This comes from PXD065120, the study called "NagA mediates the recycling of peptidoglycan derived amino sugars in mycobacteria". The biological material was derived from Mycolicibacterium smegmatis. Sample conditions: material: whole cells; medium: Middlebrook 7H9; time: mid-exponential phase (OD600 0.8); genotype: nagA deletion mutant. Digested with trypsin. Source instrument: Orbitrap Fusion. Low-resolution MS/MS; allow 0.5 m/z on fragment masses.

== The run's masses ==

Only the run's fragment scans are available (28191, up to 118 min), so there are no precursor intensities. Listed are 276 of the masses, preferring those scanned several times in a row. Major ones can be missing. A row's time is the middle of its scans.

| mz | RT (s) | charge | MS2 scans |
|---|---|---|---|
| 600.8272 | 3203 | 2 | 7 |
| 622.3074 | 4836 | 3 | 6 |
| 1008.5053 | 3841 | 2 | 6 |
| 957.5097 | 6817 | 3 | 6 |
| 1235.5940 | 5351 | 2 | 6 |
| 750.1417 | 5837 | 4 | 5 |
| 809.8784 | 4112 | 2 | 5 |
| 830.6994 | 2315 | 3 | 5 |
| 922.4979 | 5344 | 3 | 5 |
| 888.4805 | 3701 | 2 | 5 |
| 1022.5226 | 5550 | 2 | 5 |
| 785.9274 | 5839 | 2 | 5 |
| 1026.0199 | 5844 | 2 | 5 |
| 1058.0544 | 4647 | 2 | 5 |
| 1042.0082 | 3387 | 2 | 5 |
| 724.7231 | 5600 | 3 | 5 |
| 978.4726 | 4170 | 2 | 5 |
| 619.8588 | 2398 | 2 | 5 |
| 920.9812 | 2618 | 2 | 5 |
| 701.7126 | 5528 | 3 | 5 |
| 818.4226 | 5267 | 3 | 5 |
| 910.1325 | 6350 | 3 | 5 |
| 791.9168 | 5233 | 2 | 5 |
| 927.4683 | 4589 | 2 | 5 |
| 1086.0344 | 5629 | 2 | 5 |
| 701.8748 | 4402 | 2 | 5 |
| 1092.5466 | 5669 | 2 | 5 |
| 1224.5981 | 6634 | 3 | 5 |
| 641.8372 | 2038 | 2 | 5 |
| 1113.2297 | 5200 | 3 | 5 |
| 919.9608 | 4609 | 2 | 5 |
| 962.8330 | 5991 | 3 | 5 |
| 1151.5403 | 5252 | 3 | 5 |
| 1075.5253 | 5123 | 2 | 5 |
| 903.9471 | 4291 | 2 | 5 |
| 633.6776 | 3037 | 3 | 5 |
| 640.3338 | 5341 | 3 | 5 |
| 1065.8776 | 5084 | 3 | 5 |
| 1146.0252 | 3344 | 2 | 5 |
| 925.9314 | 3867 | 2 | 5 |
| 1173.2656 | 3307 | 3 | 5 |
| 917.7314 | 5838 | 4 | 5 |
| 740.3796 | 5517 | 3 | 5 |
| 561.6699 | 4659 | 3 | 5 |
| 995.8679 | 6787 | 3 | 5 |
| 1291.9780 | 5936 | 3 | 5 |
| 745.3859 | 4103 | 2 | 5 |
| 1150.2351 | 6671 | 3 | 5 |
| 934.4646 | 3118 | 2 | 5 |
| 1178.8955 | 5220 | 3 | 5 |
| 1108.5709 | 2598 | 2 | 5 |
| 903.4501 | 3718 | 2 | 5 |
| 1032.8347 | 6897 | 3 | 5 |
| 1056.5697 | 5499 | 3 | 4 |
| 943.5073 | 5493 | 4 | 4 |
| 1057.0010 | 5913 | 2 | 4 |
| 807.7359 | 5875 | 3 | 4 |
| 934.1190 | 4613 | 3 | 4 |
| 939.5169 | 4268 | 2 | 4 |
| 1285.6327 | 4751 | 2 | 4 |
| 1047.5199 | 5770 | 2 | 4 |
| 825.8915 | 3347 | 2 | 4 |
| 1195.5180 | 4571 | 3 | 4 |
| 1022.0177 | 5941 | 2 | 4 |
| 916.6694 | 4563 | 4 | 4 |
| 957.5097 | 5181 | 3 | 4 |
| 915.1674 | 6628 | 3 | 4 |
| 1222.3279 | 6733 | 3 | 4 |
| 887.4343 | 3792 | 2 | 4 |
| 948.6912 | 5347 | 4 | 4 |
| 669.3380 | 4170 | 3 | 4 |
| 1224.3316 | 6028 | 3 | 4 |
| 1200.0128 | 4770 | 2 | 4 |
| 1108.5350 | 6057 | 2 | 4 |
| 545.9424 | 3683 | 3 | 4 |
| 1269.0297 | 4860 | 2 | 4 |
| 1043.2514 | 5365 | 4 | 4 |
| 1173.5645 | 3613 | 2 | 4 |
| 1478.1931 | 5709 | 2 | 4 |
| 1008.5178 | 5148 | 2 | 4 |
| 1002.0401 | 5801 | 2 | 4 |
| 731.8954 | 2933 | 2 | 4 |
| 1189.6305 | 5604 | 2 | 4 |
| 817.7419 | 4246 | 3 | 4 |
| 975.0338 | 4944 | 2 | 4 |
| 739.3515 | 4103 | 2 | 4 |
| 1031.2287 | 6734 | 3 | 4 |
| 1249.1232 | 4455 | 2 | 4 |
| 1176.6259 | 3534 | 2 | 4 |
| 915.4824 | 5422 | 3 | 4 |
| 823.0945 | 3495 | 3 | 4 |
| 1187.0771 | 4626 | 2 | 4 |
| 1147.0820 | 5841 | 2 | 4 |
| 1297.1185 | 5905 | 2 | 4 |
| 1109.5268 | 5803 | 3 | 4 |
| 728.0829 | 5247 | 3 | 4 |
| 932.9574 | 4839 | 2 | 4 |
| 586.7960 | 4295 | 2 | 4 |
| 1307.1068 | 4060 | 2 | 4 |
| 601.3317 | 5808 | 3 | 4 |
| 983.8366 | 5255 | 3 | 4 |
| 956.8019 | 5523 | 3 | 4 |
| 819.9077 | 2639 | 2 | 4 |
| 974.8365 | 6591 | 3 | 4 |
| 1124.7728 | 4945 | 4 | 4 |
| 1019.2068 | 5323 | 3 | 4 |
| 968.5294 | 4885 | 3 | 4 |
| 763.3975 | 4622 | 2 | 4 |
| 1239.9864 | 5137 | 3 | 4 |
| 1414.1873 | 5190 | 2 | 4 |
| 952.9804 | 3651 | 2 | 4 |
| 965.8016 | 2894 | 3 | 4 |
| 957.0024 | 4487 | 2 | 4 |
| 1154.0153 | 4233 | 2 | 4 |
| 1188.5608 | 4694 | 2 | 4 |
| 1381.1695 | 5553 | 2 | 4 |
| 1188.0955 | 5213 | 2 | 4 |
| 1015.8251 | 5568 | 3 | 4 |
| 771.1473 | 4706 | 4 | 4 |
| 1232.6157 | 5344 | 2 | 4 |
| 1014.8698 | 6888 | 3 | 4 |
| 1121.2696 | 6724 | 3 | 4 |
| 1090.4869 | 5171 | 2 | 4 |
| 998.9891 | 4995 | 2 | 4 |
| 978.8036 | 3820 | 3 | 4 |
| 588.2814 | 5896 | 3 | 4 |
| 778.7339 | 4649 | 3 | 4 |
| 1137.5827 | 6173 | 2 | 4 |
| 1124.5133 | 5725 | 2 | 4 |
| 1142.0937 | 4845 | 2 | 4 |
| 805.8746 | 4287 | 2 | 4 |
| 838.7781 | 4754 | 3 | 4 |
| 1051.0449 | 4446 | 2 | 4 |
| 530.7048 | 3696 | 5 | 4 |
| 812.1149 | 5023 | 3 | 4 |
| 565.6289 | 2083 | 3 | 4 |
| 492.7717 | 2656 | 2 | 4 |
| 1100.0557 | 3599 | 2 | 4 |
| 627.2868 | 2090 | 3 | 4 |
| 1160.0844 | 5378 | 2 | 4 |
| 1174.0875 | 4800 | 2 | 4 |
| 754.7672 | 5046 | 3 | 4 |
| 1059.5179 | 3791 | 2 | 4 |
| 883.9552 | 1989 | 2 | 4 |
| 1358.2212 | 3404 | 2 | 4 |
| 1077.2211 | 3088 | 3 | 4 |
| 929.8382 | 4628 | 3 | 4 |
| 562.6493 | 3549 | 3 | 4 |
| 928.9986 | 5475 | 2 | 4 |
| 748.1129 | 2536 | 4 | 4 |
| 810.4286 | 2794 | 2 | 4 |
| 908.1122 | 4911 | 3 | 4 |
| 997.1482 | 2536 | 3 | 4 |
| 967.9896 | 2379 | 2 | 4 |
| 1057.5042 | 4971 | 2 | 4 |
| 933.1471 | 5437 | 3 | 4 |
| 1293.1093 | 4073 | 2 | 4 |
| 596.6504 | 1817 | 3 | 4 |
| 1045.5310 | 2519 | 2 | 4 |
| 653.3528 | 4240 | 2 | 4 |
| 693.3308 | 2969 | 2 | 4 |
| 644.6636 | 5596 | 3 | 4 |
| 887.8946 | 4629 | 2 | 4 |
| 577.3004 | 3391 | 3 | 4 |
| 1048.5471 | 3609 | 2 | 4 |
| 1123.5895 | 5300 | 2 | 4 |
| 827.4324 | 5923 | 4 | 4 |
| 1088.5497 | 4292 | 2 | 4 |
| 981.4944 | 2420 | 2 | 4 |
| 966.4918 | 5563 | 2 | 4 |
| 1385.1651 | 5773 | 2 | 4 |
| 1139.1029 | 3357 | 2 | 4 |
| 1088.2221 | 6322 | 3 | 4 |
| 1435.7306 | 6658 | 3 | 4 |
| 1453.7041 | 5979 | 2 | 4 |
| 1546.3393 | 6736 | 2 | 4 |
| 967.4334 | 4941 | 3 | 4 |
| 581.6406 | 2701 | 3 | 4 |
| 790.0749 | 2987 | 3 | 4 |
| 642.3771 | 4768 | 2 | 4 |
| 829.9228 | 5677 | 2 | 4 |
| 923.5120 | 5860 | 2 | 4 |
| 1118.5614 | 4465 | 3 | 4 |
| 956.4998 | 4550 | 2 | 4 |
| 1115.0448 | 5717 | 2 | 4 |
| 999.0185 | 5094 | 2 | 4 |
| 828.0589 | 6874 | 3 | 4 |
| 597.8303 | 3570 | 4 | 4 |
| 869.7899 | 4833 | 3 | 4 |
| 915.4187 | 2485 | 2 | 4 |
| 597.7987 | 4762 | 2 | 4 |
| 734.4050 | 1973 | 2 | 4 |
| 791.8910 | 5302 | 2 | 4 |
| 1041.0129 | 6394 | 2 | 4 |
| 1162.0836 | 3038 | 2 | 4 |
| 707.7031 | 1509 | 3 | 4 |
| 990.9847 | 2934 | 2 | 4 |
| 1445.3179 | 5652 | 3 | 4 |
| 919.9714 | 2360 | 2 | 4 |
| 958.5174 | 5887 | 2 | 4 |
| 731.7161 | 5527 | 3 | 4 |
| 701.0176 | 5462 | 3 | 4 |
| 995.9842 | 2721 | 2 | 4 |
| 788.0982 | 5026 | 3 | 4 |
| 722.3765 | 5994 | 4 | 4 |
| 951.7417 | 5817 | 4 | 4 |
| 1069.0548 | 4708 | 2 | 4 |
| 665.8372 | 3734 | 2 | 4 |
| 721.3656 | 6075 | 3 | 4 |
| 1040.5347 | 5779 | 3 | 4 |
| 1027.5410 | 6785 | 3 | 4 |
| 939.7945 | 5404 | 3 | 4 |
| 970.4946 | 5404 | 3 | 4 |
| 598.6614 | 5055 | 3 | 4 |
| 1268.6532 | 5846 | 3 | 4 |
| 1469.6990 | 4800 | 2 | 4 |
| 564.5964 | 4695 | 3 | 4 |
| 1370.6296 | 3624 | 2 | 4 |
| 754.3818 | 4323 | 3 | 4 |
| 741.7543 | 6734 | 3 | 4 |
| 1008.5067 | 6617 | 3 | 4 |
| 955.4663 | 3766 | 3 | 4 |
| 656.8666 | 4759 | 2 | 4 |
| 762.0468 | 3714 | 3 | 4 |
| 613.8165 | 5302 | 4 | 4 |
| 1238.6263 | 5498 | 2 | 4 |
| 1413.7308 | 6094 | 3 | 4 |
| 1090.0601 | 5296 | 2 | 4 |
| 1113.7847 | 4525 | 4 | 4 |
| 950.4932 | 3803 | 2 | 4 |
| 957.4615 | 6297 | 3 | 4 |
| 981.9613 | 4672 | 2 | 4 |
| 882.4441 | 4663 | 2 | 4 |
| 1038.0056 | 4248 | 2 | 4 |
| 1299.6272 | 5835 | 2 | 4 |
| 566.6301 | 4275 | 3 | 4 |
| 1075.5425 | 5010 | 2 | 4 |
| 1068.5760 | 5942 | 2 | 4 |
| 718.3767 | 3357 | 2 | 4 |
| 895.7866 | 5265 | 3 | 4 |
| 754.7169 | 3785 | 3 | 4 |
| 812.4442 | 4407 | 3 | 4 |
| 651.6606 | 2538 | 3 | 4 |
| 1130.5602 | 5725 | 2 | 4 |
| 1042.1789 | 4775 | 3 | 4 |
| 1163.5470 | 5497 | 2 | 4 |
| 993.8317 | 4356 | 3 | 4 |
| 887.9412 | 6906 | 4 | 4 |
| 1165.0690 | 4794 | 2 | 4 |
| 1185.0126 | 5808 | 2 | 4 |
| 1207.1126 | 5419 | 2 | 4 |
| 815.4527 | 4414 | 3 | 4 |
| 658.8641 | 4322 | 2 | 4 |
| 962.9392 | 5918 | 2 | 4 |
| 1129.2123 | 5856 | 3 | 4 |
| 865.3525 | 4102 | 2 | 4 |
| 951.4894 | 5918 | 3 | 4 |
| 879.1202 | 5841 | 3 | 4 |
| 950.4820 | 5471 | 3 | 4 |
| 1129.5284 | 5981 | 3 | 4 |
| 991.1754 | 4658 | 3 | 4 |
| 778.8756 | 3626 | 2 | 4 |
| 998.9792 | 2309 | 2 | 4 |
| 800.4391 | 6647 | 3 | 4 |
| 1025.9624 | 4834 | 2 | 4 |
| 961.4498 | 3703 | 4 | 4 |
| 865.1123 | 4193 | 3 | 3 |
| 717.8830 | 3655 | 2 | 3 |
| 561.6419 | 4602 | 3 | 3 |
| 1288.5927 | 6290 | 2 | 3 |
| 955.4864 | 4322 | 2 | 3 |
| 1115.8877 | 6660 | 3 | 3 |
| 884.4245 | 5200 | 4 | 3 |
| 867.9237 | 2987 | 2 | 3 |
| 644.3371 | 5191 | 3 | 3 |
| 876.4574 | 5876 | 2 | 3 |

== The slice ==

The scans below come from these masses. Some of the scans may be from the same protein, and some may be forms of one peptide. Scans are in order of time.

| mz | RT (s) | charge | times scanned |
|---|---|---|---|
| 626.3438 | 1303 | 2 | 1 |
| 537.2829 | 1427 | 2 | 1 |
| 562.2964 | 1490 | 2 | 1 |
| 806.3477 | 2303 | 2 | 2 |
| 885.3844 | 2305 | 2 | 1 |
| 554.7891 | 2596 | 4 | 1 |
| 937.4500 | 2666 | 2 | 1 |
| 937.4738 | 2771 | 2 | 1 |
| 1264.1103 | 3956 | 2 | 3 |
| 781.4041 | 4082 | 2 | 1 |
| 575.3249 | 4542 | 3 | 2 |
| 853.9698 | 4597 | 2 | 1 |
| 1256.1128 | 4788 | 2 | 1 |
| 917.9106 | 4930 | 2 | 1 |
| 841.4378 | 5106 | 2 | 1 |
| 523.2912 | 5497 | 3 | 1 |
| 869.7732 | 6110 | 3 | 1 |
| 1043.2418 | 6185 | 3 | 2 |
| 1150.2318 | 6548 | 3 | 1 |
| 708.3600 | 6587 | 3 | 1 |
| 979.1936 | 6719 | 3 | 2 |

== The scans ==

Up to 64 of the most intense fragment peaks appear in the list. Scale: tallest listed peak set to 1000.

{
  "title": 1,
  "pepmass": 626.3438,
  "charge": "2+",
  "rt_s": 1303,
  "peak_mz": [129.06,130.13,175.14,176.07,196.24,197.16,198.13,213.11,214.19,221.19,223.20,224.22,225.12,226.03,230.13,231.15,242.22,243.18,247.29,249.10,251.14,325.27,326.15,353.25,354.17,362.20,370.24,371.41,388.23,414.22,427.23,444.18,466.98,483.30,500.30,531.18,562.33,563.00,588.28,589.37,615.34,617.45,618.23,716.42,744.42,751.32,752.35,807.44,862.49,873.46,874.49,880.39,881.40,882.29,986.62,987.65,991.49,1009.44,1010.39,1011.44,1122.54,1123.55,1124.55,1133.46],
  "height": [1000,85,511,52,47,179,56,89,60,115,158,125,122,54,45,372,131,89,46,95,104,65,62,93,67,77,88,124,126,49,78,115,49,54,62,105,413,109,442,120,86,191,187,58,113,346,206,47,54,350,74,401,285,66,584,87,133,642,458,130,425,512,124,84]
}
Peaks accounted for: y1 +R = 175.14; y4 +AAA = 388.23; y5++ +L = 251.14; y6 +N = 615.34; y7 +E = 744.42; y8 +E = 873.46; y9 +L = 986.62; y10 +H = 1123.55; y10++ = 562.33; b6 = 751.32; y4-H2O = 370.24; y5-H2O = 483.30; b2-NH3 = 249.10; b3-NH3 = 362.20; parent-H2O++ = 617.45; b6 isotope = 752.35; y8 isotope = 874.49; y9 isotope = 987.65; y10 isotope = 1124.55
Likeliest peptide: KHLEENLAAAR
Est. probability: 99%
Next best: none

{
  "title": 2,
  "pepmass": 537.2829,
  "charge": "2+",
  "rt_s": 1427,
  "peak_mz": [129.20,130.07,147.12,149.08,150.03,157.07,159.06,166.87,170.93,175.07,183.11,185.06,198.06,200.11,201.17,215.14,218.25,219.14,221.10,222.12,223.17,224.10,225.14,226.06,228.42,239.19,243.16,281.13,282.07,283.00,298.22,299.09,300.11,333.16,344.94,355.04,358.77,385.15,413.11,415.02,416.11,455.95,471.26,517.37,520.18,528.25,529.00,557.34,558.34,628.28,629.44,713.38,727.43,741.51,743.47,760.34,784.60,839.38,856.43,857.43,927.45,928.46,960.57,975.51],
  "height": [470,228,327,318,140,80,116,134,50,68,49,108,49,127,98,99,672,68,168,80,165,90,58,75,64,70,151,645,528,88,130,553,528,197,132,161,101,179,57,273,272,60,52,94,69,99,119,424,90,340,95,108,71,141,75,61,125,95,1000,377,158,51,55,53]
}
Peaks accounted for: y1 +K = 147.12; y2 +A = 218.25; y3 +D = 333.16; y5 +AL = 517.37; b3 +RID = 385.15; b5 +GD = 557.34; b6 +A = 628.28; b7 +L = 741.51; b8 +D = 856.43; b9 +A = 927.45; y2-H2O = 200.11; b8-NH3 = 839.38; a1 = 129.20; a7 = 713.38; parent-H2O++ = 528.25; b5 isotope = 558.34; b6 isotope = 629.44; b8 isotope = 857.43; b9 isotope = 928.46
Likeliest peptide: RIDGDALDAK
Est. probability: 99%
Next best: none

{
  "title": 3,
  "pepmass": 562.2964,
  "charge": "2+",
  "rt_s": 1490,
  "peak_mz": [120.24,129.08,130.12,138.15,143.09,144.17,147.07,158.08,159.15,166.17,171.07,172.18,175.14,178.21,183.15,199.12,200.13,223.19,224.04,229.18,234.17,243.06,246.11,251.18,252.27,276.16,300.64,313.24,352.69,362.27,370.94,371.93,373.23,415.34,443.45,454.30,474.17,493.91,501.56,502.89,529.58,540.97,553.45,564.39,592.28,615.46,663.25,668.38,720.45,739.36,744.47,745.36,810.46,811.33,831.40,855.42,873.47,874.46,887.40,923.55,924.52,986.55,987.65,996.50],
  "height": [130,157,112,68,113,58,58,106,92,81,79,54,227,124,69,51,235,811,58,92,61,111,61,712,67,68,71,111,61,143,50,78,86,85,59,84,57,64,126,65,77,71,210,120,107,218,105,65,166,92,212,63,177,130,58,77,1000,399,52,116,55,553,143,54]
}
Against scan 1, the neutral mass is about 128.09 Da lighter. The peaks in common include that scan's y1, y6, y7, y8 and y9.
Peaks accounted for: y1 +R = 175.14; y2 +A = 246.11; y6 = 615.46; y7 +E = 744.47; y8 +E = 873.47; y9 +L = 986.55; y9++ = 493.91; b2 +HL = 251.18; y1-NH3 = 158.08; y2-NH3 = 229.18; y8-H2O = 855.42; b2-NH3 = 234.17; b3-H2O = 362.27; a2 = 223.19; parent-H2O++ = 553.45; y7 isotope = 745.36; y8 isotope = 874.46; y9 isotope = 987.65
Likeliest peptide: HLEENLAAAR
Est. probability: 99%
Next best: none

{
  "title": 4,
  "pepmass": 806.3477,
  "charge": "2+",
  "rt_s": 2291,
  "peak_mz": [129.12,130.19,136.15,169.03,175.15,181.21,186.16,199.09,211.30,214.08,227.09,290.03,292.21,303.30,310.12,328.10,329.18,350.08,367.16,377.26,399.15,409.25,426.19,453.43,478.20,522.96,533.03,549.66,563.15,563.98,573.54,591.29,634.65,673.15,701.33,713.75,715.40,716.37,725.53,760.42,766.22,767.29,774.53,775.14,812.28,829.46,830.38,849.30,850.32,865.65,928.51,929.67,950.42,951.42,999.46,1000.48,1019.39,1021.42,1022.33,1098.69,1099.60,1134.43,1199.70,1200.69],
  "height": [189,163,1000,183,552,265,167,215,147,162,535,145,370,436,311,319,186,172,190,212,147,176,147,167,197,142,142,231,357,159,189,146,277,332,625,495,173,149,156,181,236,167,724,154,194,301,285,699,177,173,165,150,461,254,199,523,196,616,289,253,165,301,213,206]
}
Peaks accounted for: y1 +R = 175.15; y2 +D = 290.03; y3 +S = 377.26; y5 +AD = 563.15; y8 +GND = 849.30; y9 +T = 950.42; y10 +A = 1021.42; y11 +I = 1134.43; y13++ +YQ = 713.75; b3 +DAY = 350.08; b4 +Q = 478.20; b5 +I = 591.29; b2-H2O = 169.03; imm. Y = 136.15; y5 isotope = 563.98; y8 isotope = 850.32; y9 isotope = 951.42; y10 isotope = 1022.33
Likeliest peptide: DAYQIATGNDADSDR
Est. probability: 99%
Next best: none

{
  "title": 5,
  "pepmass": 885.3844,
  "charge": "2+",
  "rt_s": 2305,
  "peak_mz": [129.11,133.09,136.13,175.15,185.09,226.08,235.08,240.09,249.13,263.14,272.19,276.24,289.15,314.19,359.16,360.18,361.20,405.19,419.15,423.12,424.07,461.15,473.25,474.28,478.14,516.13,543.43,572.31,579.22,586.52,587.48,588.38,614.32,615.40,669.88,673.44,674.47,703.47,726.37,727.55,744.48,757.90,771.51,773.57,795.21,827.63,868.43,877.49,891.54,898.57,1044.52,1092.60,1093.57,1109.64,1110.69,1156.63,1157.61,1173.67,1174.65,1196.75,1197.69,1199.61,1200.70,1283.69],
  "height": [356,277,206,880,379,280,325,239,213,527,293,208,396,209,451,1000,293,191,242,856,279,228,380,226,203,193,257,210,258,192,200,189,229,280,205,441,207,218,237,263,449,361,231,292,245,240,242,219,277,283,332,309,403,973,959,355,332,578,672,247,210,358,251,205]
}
Peaks accounted for: y1 +R = 175.15; y2 +N = 289.15; y3 +A = 360.18; y4 +I = 473.25; y5 +L = 586.52; y6 +S = 673.44; y7 +A = 744.48; y8 +M(ox) = 891.54; y11 +PNA = 1173.67; y11++ = 587.48; b2 +M(ox)D = 263.14; b3 +C(cam) = 423.12; y2-NH3 = 272.19; y7-H2O = 726.37; b3-H2O = 405.19; b5-H2O = 579.22; a2 = 235.08; y3 isotope = 361.20; b3 isotope = 424.07
Likeliest peptide: M(ox)DC(cam)SSPNAM(ox)ASLIANR
Est. probability: 99%
Next best: none

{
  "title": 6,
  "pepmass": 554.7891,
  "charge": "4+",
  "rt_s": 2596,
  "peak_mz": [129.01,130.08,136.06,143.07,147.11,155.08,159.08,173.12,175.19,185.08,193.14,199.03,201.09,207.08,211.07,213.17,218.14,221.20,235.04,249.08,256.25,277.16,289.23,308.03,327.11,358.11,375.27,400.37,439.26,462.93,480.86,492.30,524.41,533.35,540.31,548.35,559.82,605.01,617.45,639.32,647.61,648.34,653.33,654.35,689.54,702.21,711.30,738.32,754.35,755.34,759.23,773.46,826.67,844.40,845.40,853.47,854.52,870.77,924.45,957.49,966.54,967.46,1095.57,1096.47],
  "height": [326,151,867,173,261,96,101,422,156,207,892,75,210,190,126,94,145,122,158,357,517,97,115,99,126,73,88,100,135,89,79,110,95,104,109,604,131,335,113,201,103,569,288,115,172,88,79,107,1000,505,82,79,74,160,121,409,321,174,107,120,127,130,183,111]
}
Peaks accounted for: y1 +K = 147.11; y2 +A = 218.14; y3 +A = 289.23; y7 = 773.46; y8 +A = 844.40; y9 +L = 957.49; y13++ = 689.54; y16++ +SFK = 870.77; y18+++ +AE = 647.61; b2 +IY = 277.16; b6 = 711.30; y1-H2O = 129.01; y2-NH3 = 201.09; a2 = 249.08; imm. Y = 136.06
Likeliest peptide: IYAESFKGPEHLAEVQQAAK
Est. probability: 99%
Next best: none

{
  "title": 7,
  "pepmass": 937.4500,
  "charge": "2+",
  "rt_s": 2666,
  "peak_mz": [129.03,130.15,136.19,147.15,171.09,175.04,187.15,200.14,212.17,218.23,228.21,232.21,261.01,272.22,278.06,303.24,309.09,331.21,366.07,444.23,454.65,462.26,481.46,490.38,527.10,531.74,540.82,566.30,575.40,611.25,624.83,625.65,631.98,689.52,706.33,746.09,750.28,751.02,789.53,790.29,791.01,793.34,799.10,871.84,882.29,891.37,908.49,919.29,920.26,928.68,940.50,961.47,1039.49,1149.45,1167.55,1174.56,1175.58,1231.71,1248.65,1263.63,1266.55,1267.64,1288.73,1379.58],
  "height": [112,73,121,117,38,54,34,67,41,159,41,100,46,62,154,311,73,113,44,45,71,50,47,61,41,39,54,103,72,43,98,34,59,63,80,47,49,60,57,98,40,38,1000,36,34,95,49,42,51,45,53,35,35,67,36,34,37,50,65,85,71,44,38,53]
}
Peaks accounted for: y1 +K = 147.15; y2 +A = 218.23; y3 +I = 331.21; y7 = 689.52; y9 +SD = 891.37; y12 +PAD = 1174.56; y13 +G = 1231.71; y14 +G = 1288.73; y17++ +PPN = 799.10; b2 +YN = 278.06; y1-H2O = 129.03; y2-H2O = 200.14; b2-NH3 = 261.01; b12-H2O = 1167.55; a4 = 444.23
Likeliest peptide: YNPPNGGPADSDATSVIAK
Est. probability: 99%
Next best: none

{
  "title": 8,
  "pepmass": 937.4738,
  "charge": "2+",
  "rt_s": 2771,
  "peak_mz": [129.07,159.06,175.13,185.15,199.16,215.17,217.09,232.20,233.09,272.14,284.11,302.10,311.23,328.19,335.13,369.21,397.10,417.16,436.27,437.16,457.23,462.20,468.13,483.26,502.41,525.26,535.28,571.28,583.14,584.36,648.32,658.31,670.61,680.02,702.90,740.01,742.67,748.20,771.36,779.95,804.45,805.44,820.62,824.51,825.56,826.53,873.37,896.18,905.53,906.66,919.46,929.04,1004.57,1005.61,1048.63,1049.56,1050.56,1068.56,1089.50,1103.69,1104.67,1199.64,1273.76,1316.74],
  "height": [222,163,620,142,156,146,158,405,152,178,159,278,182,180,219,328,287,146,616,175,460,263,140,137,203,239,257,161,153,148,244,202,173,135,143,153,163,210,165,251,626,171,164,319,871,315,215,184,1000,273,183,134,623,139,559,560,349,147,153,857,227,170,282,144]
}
Peaks accounted for: y1 +R = 175.13; y2 +P = 272.14; y3 +P = 369.21; y4 +N = 483.26; y7 +PSH = 804.45; y8 +T = 905.53; y9 +V = 1004.57; y10 +V = 1103.69; y12 +GI = 1273.76; b3 +EGD = 302.10; b7 = 658.31; b8 +I = 771.36; b3-H2O = 284.11; a2 = 159.06; y7 isotope = 805.44; y8 isotope = 906.66; y9 isotope = 1005.61; y10 isotope = 1104.67
Likeliest peptide: EGDLADGIVVTPSHNPPR
Est. probability: 99%
Next best: none

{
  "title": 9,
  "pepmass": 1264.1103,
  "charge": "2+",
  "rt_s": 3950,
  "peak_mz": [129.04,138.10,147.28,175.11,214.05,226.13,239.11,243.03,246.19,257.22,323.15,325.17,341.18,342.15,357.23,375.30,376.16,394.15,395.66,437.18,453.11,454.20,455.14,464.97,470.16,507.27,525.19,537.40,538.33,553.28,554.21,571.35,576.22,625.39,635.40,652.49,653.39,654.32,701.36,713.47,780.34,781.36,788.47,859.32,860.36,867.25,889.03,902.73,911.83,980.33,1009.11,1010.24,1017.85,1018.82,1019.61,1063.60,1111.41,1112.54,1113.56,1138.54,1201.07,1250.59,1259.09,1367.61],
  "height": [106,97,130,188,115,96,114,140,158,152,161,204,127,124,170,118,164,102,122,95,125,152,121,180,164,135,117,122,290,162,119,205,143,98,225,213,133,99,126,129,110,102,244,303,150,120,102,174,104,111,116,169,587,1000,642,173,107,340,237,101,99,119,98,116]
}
Peaks accounted for: y1 +K = 147.28; y2 +V = 246.19; y3 +E = 375.30; y4 +Y = 538.33; y5 +Y = 701.36; y6 +S = 788.47; y7 +A = 859.32; y10 +PGV = 1112.54; b2 +VN = 214.05; b4 +QQ = 470.16; b5 +T = 571.35; y1-H2O = 129.04; y3-H2O = 357.23; b3-NH3 = 325.17; b4-NH3 = 453.11; b5-H2O = 553.28; b6-H2O = 652.49; b7-H2O = 780.34; b12-H2O = 1250.59; y7 isotope = 860.36; y10 isotope = 1113.56
Likeliest peptide: VNQQTVQLNADGM(ox)PGVASYYEVK
Est. probability: 99%
Next best: none

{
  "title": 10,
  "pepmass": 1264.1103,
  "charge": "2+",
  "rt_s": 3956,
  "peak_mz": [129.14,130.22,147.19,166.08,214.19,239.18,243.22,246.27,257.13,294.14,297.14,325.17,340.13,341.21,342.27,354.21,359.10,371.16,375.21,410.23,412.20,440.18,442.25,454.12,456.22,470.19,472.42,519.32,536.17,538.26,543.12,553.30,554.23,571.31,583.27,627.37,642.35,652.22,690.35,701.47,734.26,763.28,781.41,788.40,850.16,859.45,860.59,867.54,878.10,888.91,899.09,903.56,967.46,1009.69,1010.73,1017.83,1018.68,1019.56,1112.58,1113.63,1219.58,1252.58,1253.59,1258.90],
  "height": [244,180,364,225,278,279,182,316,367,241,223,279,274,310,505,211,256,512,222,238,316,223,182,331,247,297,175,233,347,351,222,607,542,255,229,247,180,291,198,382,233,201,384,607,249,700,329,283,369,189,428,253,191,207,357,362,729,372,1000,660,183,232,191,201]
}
Same precursor as scan 9 and at about the same time. Shared peaks include scan 9's y1, y2, y3, y4, y5, y6, y7 and y10.
Peaks accounted for: y1 +K = 147.19; y2 +V = 246.27; y3 +E = 375.21; y4 +Y = 538.26; y5 +Y = 701.47; y6 +S = 788.40; y7 +A = 859.45; y10 +PGV = 1112.58; b2 +VN = 214.19; b3 +Q = 342.27; b4 +Q = 470.19; b5 +T = 571.31; y1-H2O = 129.14; b3-NH3 = 325.17; b5-H2O = 553.30; b7-NH3 = 781.41; a4 = 442.25; a6 = 642.35; y7 isotope = 860.59; y10 isotope = 1113.63
Likeliest peptide: VNQQTVQLNADGM(ox)PGVASYYEVK
Est. probability: 99%
Next best: none

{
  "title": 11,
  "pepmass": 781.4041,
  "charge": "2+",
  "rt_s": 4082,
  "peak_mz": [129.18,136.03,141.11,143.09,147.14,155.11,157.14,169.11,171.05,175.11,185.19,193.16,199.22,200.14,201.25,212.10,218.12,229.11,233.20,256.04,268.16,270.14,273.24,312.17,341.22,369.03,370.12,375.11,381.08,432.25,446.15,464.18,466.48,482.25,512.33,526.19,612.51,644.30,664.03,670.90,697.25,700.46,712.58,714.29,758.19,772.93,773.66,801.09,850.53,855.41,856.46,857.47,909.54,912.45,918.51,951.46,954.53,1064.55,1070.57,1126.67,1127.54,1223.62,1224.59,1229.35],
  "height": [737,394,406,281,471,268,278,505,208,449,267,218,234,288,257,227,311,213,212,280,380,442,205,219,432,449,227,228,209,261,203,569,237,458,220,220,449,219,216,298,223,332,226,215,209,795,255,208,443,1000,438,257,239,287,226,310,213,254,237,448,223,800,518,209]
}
Peaks accounted for: y1 +R = 175.11; y4 +SSY = 512.33; y7 +PVF = 855.41; y8 +V = 954.53; y10 +GD = 1126.67; y11 +P = 1223.62; y11++ = 612.51; b2 +VA = 171.05; b3 +P = 268.16; y1-H2O = 157.14; a2 = 143.09; imm. Y = 136.03; y7 isotope = 856.46; y10 isotope = 1127.54
Likeliest peptide: VAPAPGDVPVFSSYR
Est. probability: 99%
Next best: none

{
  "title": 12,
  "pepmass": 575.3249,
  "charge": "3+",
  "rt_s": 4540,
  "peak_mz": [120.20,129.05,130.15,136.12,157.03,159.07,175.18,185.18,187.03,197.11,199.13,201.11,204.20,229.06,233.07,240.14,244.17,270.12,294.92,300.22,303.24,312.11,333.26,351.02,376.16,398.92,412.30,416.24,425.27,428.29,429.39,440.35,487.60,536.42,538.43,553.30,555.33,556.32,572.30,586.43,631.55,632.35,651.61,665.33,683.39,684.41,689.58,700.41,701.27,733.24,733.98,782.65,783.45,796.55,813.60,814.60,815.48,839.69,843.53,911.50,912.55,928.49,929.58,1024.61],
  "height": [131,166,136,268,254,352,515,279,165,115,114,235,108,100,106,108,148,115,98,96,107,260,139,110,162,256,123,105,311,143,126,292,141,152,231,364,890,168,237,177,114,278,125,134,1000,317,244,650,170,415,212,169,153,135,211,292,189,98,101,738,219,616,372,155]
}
Peaks accounted for: y1 +R = 175.18; y2 +H = 312.11; y3 +L = 425.27; y4 +Q = 553.30; y5 +F = 700.41; y6 +L = 813.60; y7 +D = 928.49; b2 +RL = 270.12; b4 +GL = 440.35; b5 +D = 555.33; b6 +Q = 683.39; b7++ +I = 398.92; b8 +D = 911.50; b9 +L = 1024.61; b10++ +F = 586.43; a1 = 129.05; a4 = 412.30; b7 or y6-NH3 = 796.55; imm. F = 120.20; b5 isotope = 556.32; b6 isotope = 684.41; y5 isotope = 701.27; b8 isotope = 912.55; y7 isotope = 929.58
Likeliest peptide: RLGLDQIDLFQLHR
Est. probability: 99%
Next best: none

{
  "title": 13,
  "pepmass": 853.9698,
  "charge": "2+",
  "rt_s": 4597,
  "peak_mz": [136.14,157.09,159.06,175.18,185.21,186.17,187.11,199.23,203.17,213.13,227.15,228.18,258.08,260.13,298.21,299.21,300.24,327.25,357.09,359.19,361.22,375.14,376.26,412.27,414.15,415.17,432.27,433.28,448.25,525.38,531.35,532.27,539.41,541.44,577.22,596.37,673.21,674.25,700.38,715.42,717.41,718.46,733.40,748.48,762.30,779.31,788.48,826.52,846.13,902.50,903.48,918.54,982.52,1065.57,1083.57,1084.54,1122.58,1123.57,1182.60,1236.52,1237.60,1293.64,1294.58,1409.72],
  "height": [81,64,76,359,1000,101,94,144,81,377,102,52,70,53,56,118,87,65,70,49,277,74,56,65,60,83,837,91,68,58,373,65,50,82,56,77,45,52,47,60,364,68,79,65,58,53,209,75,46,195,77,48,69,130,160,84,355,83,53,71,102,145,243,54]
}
Peaks accounted for: y4 = 539.41; y7 +TEG = 826.52; y10 +TGV = 1083.57; y11 +V = 1182.60; y13 +NL = 1409.72; b2 +LI = 227.15; b3 +A = 298.21; b4 +N = 412.27; b5 +L = 525.38; y2-NH3 = 258.08; y3-NH3 = 359.19; y10-H2O = 1065.57; y15-H2O++ = 788.48; a2 = 199.23; imm. Y = 136.14; y10 isotope = 1084.54
Likeliest peptide: LIANLVTGVTEGYTQK
Est. probability: 90%
Next best: none

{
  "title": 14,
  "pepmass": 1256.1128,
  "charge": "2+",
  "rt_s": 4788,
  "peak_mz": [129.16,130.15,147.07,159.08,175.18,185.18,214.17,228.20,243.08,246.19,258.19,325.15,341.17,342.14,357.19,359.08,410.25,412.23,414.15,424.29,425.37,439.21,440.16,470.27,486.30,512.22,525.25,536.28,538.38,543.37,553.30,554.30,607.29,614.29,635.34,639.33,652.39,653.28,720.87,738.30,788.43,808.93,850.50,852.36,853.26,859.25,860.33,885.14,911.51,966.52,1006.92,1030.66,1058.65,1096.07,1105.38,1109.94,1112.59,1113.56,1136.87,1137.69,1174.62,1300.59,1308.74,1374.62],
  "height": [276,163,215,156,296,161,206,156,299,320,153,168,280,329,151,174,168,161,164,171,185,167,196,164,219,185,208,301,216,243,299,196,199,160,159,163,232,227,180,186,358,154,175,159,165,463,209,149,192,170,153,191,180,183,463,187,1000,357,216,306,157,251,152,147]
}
Relative to scan 9, this peptide measures about 15.99 Da lighter. The peaks in common include scan 9's b2, b4, y1, y2, y4, y6, y7 and y10.
Peaks accounted for: y1 +K = 147.07; y2 +V = 246.19; y4 +YE = 538.38; y6 +SY = 788.43; y7 +A = 859.25; y10 +PGV = 1112.59; y12 +GM = 1300.59; b2 +VN = 214.17; b3 +Q = 342.14; b4 +Q = 470.27; b8 = 911.51; y1-H2O = 129.16; y2-H2O = 228.20; y3-H2O = 357.19; b3-NH3 = 325.15; b5-H2O = 553.30; b6-H2O = 652.39; a5 = 543.37; y7 isotope = 860.33; y10 isotope = 1113.56
Likeliest peptide: VNQQTVQLNADGMPGVASYYEVK
Est. probability: 99%
Next best: none

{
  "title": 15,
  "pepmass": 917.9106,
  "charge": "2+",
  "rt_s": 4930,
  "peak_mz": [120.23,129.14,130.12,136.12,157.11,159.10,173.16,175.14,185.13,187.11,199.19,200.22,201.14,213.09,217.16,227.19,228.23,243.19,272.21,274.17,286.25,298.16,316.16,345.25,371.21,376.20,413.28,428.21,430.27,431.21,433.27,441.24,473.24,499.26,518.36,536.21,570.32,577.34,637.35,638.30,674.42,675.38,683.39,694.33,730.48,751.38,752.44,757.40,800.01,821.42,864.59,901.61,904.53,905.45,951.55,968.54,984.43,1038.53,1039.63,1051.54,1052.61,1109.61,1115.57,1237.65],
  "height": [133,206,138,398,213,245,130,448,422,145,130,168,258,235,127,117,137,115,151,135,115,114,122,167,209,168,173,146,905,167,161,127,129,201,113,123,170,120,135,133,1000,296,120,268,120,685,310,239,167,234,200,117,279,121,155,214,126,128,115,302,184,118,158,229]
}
Peaks accounted for: y1 +R = 175.14; y4 +PGT = 430.27; y5 +F = 577.34; y6 +P = 674.42; y7 +M(ox) = 821.42; y8 +F = 968.54; y9 +F = 1115.57; b2 +LA = 185.13; b3 +S = 272.21; y3-NH3 = 316.16; y4-NH3 = 413.28; a2 or y1-H2O = 157.11; imm. F = 120.23; y4 isotope = 431.21; y6 isotope = 675.38
Likeliest peptide: LASDM(ox)GEFFM(ox)PFPGTR
Est. probability: 99%
Next best: none

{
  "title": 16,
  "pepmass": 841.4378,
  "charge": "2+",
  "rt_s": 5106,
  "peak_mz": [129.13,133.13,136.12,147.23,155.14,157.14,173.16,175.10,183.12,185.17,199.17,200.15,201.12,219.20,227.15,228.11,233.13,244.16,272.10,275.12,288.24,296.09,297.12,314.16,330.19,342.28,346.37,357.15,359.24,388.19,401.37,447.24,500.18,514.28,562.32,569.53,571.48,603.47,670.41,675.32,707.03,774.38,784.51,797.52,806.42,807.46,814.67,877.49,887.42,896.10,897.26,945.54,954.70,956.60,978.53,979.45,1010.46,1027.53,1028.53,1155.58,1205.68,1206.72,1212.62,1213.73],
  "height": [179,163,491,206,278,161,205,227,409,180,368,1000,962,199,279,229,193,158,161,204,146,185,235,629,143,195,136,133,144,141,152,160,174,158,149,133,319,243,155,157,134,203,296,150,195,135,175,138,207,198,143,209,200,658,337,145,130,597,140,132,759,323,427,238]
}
Peaks accounted for: y1 +K = 147.23; y9 = 945.54; y11 +PY = 1205.68; y11++ = 603.47; b3 +EAL = 314.16; y1-H2O = 129.13; b2-H2O = 183.12; b3-H2O = 296.09; a2 = 173.16; a9 = 1010.46; imm. Y = 136.12; y11 isotope = 1206.72
Likeliest peptide: EALYPYADDIVIATK
Est. probability: 90%
Next best: none

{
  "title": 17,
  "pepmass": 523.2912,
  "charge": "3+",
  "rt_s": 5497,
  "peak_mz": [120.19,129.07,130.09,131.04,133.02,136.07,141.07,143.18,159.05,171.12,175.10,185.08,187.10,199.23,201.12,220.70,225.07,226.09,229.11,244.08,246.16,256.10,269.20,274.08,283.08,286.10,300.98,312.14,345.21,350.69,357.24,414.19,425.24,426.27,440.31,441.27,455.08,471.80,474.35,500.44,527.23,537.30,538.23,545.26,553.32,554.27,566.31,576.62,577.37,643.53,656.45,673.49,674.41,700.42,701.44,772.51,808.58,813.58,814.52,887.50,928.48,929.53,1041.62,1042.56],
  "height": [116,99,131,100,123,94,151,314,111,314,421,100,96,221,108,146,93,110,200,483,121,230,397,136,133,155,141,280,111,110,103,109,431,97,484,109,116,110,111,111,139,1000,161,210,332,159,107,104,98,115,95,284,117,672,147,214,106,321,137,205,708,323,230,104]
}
Compared with scan 12, this peptide measures about 156.10 Da lighter. Recurring here: scan 12's y1, y2, y3, y4, y5, y6 and y7. Shifted by that mass: that scan's b6 to 527.23 (b5 here).
Peaks accounted for: y1 +R = 175.10; y2 +H = 312.14; y3 +L = 425.24; y4 +Q = 553.32; y5 +F = 700.42; y5++ = 350.69; y6 +L = 813.58; y7 +D = 928.48; y8 +I = 1041.62; b2 +LG = 171.12; b5 +LDQ = 527.23; a2 = 143.18; imm. F = 120.19; y3 isotope = 426.27; y4 isotope = 554.27; y5 isotope = 701.44; y6 isotope = 814.52; y7 isotope = 929.53; y8 isotope = 1042.56
Likeliest peptide: LGLDQIDLFQLHR
Est. probability: 99%
Next best: none

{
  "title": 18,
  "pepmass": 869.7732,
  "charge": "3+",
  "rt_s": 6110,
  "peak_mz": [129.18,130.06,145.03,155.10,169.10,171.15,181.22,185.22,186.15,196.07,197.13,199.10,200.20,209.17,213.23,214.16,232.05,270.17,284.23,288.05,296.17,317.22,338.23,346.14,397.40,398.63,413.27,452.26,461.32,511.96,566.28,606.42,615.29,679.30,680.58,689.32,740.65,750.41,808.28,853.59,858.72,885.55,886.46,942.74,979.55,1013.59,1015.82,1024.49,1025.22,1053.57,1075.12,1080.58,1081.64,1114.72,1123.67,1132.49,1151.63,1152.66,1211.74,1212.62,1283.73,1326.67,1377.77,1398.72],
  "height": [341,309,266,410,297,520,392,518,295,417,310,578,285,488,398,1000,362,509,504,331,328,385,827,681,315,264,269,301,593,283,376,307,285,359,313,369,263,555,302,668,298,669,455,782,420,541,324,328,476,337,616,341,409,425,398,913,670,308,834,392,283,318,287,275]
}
Peaks accounted for: y2 +YR = 338.23; y4 +VE = 566.28; y5 +I = 679.30; y6 +A = 750.41; y8 +TQ = 979.55; y9 +T = 1080.58; y10 +A = 1151.63; y12 +IL = 1377.77; y12++ = 689.32; y18++ = 1024.49; y20++ +DT = 1132.49; b2 +GS = 145.03; b3 +S = 232.05; b10++ = 511.96; b7-NH3 or b12++ = 615.29; y10 isotope = 1152.66
Likeliest peptide: GSSLDTAFNEAHILATTQAIVEYR
Est. probability: 99%
Next best: none

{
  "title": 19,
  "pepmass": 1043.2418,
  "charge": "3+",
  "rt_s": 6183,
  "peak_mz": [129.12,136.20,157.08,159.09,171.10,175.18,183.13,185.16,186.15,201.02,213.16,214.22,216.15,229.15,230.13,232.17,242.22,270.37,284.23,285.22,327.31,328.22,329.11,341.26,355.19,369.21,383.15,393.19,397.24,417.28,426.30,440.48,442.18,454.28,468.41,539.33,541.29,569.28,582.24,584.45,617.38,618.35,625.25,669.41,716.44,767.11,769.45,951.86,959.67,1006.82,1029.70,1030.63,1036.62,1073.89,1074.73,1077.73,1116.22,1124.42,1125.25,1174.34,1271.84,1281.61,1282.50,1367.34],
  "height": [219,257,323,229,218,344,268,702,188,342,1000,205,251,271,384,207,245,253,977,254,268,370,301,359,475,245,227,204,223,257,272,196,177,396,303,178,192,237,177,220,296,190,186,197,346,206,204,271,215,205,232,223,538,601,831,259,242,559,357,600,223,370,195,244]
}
Peaks accounted for: y1 +R = 175.18; y3 +QN = 417.28; y5 +TV = 617.38; y6 +V = 716.44; y9 +AEI = 1029.70; y19++ = 1073.89; y20++ +T = 1124.42; y23++ +SQV = 1281.61; b2 +IV = 213.16; b3 +A = 284.23; b4 +I = 397.24; b5 +G = 454.28; y1-H2O = 157.08; a2 = 185.16; a5 = 426.30
Likeliest peptide: IVAIGLSQVTPEQLAEAHQIAEIVTVQNR
Est. probability: 90%
Next best: none

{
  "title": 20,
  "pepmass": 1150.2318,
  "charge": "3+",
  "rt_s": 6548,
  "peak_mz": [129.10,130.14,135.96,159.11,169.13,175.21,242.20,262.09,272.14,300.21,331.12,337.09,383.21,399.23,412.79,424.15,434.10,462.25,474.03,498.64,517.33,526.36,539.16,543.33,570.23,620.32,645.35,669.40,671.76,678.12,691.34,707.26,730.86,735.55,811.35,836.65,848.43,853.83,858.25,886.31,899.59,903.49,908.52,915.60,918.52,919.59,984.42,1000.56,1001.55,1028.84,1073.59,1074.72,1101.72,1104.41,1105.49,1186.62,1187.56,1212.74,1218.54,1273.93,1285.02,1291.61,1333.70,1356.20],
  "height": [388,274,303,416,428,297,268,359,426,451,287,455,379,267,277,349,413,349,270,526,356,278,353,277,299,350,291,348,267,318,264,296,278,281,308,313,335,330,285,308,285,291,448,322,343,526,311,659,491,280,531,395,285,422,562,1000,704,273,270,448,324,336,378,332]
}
Peaks accounted for: y1 +R = 175.21; y2 +S = 262.09; y4 +GD = 434.10; y5 +W = 620.32; y6 +A = 691.34; y8 +VL = 903.49; y9 +P = 1000.56; y11 +GE = 1186.62; b5 = 526.36; b8++ +HAL = 424.15; b9 +A = 918.52; b10 +W = 1104.41; b24++ = 1273.93; b6-H2O = 645.35; imm. W = 159.11; y9 isotope = 1001.55; y11 isotope = 1187.56
Likeliest peptide: SPLVEHALAWLEDNFPSDVAAGEPVLAWGDSR
Est. probability: 90%
Next best: none

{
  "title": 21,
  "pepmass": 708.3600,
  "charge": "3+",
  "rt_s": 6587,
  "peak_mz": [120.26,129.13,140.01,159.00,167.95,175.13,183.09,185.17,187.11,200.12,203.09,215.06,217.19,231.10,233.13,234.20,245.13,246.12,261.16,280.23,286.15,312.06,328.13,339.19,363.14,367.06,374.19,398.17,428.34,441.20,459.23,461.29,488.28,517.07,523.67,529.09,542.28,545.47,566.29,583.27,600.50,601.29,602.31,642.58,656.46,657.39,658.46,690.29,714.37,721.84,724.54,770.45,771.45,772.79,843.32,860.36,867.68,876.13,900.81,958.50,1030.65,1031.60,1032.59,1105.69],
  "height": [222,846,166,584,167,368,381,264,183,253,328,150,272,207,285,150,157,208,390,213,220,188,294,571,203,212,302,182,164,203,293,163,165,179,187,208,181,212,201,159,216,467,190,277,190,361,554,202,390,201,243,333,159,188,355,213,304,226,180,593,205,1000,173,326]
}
Peaks accounted for: y1 +R = 175.13; y2 +A = 246.12; y5 +NQL = 601.29; y6 +I = 714.37; y7 +E = 843.32; y8 +D = 958.50; y9 +F = 1105.69; b2 +TE = 231.10; b3 +P = 328.13; b4 +L = 441.20; b5 +T = 542.28; a2 = 203.09; b10++ or y5-H2O = 583.27; y5 isotope = 602.31
Likeliest peptide: TEPLTFDTLFDEINQLAR
Est. probability: 99%
Next best: none

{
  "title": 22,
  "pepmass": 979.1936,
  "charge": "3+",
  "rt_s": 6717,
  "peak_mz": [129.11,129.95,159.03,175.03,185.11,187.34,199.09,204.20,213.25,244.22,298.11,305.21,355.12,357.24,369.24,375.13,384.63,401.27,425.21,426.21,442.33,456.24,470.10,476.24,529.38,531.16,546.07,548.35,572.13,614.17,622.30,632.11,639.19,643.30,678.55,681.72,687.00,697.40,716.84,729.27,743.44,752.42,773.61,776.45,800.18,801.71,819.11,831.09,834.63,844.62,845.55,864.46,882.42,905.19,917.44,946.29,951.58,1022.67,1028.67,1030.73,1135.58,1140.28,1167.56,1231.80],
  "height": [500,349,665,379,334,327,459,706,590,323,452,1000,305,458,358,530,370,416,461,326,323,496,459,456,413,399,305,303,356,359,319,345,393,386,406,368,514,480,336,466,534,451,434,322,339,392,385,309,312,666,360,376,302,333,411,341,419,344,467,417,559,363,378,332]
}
Peaks accounted for: y2 +GK = 204.20; y3 +T = 305.21; y6 +FAV = 622.30; y8 +EI = 864.46; y9 +S = 951.58; y10 +A = 1022.67; y11 +L = 1135.58; y14++ +LAL = 716.84; y15++ +I = 773.61; b4 = 375.13; b14++ = 752.42; b16++ +LA = 844.62; y1-H2O = 129.11; imm. W = 159.03
Likeliest peptide: TDGTVWTTDKDGIILALLASEIFAVTGK
Est. probability: 90%
Next best: none

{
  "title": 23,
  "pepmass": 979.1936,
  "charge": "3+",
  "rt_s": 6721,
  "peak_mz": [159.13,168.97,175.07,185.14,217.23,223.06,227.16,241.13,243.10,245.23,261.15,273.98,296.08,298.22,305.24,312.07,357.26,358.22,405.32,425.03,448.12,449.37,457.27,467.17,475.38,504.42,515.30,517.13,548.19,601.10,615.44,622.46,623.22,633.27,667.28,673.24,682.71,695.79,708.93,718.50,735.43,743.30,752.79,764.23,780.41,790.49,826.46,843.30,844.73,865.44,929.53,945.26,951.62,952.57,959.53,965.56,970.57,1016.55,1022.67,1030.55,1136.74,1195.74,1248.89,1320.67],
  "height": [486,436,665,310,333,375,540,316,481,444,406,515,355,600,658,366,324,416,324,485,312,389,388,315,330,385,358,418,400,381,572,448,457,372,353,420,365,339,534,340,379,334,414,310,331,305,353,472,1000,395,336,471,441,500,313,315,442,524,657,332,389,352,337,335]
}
Same precursor as scan 22 and at about the same time. The peaks in common include scan 22's b14++, b16++, y3, y6, y9 and y10.
Peaks accounted for: y3 +TGK = 305.24; y5 +AV = 475.38; y6 +F = 622.46; y7 +I = 735.43; y9 +SE = 951.62; y10 +A = 1022.67; y12 +LL = 1248.89; b2 +TD = 217.23; b14++ = 752.79; b16++ +LA = 844.73; b4-H2O = 357.26; b9-H2O = 959.53; imm. W = 159.13
Likeliest peptide: TDGTVWTTDKDGIILALLASEIFAVTGK
Est. probability: 90%
Next best: none

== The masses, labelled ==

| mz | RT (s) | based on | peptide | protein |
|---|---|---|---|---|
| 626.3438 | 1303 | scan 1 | KHLEENLAAAR | Aldo/keto reductase (I7GBI2) |
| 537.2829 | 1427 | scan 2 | RIDGDALDAK | ABC Fe3+-siderophores transporter, periplasmic binding protein (A0R0Z4) |
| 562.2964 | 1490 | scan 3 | HLEENLAAAR | Aldo/keto reductase (I7GBI2) |
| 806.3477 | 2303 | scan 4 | DAYQIATGNDADSDR | pgm |
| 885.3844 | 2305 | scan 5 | M(ox)DC(cam)SSPNAM(ox)ASLIANR | pgm |
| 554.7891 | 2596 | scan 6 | IYAESFKGPEHLAEVQQAAK | pgm |
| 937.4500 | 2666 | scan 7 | YNPPNGGPADSDATSVIAK | pgm |
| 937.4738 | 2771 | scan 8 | EGDLADGIVVTPSHNPPR | pgm |
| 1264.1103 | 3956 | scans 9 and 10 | VNQQTVQLNADGM(ox)PGVASYYEVK | Alanine and proline-rich secreted protein Apa (A0QYD3) |
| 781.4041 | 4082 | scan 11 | VAPAPGDVPVFSSYR | Phosphotransferase enzyme family protein (A0QU15) |
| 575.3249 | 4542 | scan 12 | RLGLDQIDLFQLHR | Aldo/keto reductase (I7GBI2) |
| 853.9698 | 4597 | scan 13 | LIANLVTGVTEGYTQK | rplF |
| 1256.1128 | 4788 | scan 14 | VNQQTVQLNADGMPGVASYYEVK | Alanine and proline-rich secreted protein Apa (A0QYD3) |
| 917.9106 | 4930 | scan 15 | LASDM(ox)GEFFM(ox)PFPGTR | Alanine and proline-rich secreted protein Apa (A0QYD3) |
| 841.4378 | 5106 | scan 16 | EALYPYADDIVIATK | Aldo/keto reductase (I7GBI2) |
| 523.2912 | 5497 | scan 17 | LGLDQIDLFQLHR | Aldo/keto reductase (I7GBI2) |
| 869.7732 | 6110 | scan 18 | GSSLDTAFNEAHILATTQAIVEYR | pgm |
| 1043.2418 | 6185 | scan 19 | IVAIGLSQVTPEQLAEAHQIAEIVTVQNR | Aldo/keto reductase (I7GBI2) |
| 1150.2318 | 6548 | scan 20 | SPLVEHALAWLEDNFPSDVAAGEPVLAWGDSR | Phosphotransferase enzyme family protein (A0QU15) |
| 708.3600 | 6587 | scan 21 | TEPLTFDTLFDEINQLAR | ABC Fe3+-siderophores transporter, periplasmic binding protein (A0R0Z4) |
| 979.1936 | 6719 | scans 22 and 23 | TDGTVWTTDKDGIILALLASEIFAVTGK | pgm |

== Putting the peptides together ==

- Scans 1, 3, 12, 16, 17 and 19: 6 peptides of Aldo/keto reductase (MSMEI_6546, I7GBI2). These scans cover residues 122-136, 180-193, 216-244 and 320-330 of its 349 residues.
- Scans 2 and 21: 2 peptides of ABC Fe3+-siderophores transporter, periplasmic binding protein (MSMEG_4561, A0R0Z4). These scans cover residues 165-182 and 278-287 of its 340 residues.
- Scans 4, 5, 6, 7, 8, 18, 22 and 23: 7 peptides of Phosphoglucomutase, alpha-D-glucose phosphate-specific (pgm, A0QUA6). These scans cover residues 49-72, 135-152, 158-176, 278-308, 400-427 and 517-536 of its 544 residues.
- Scans 9, 10, 14 and 15: 2 peptides of Alanine and proline-rich secreted protein Apa (MSMEG_3618, A0QYD3). These scans cover residues 203-241 of its 353 residues.
- Scans 11 and 20: 2 peptides of Phosphotransferase enzyme family protein (MSMEG_2042, A0QU15). These scans cover residues 80-94 and 221-252 of its 378 residues.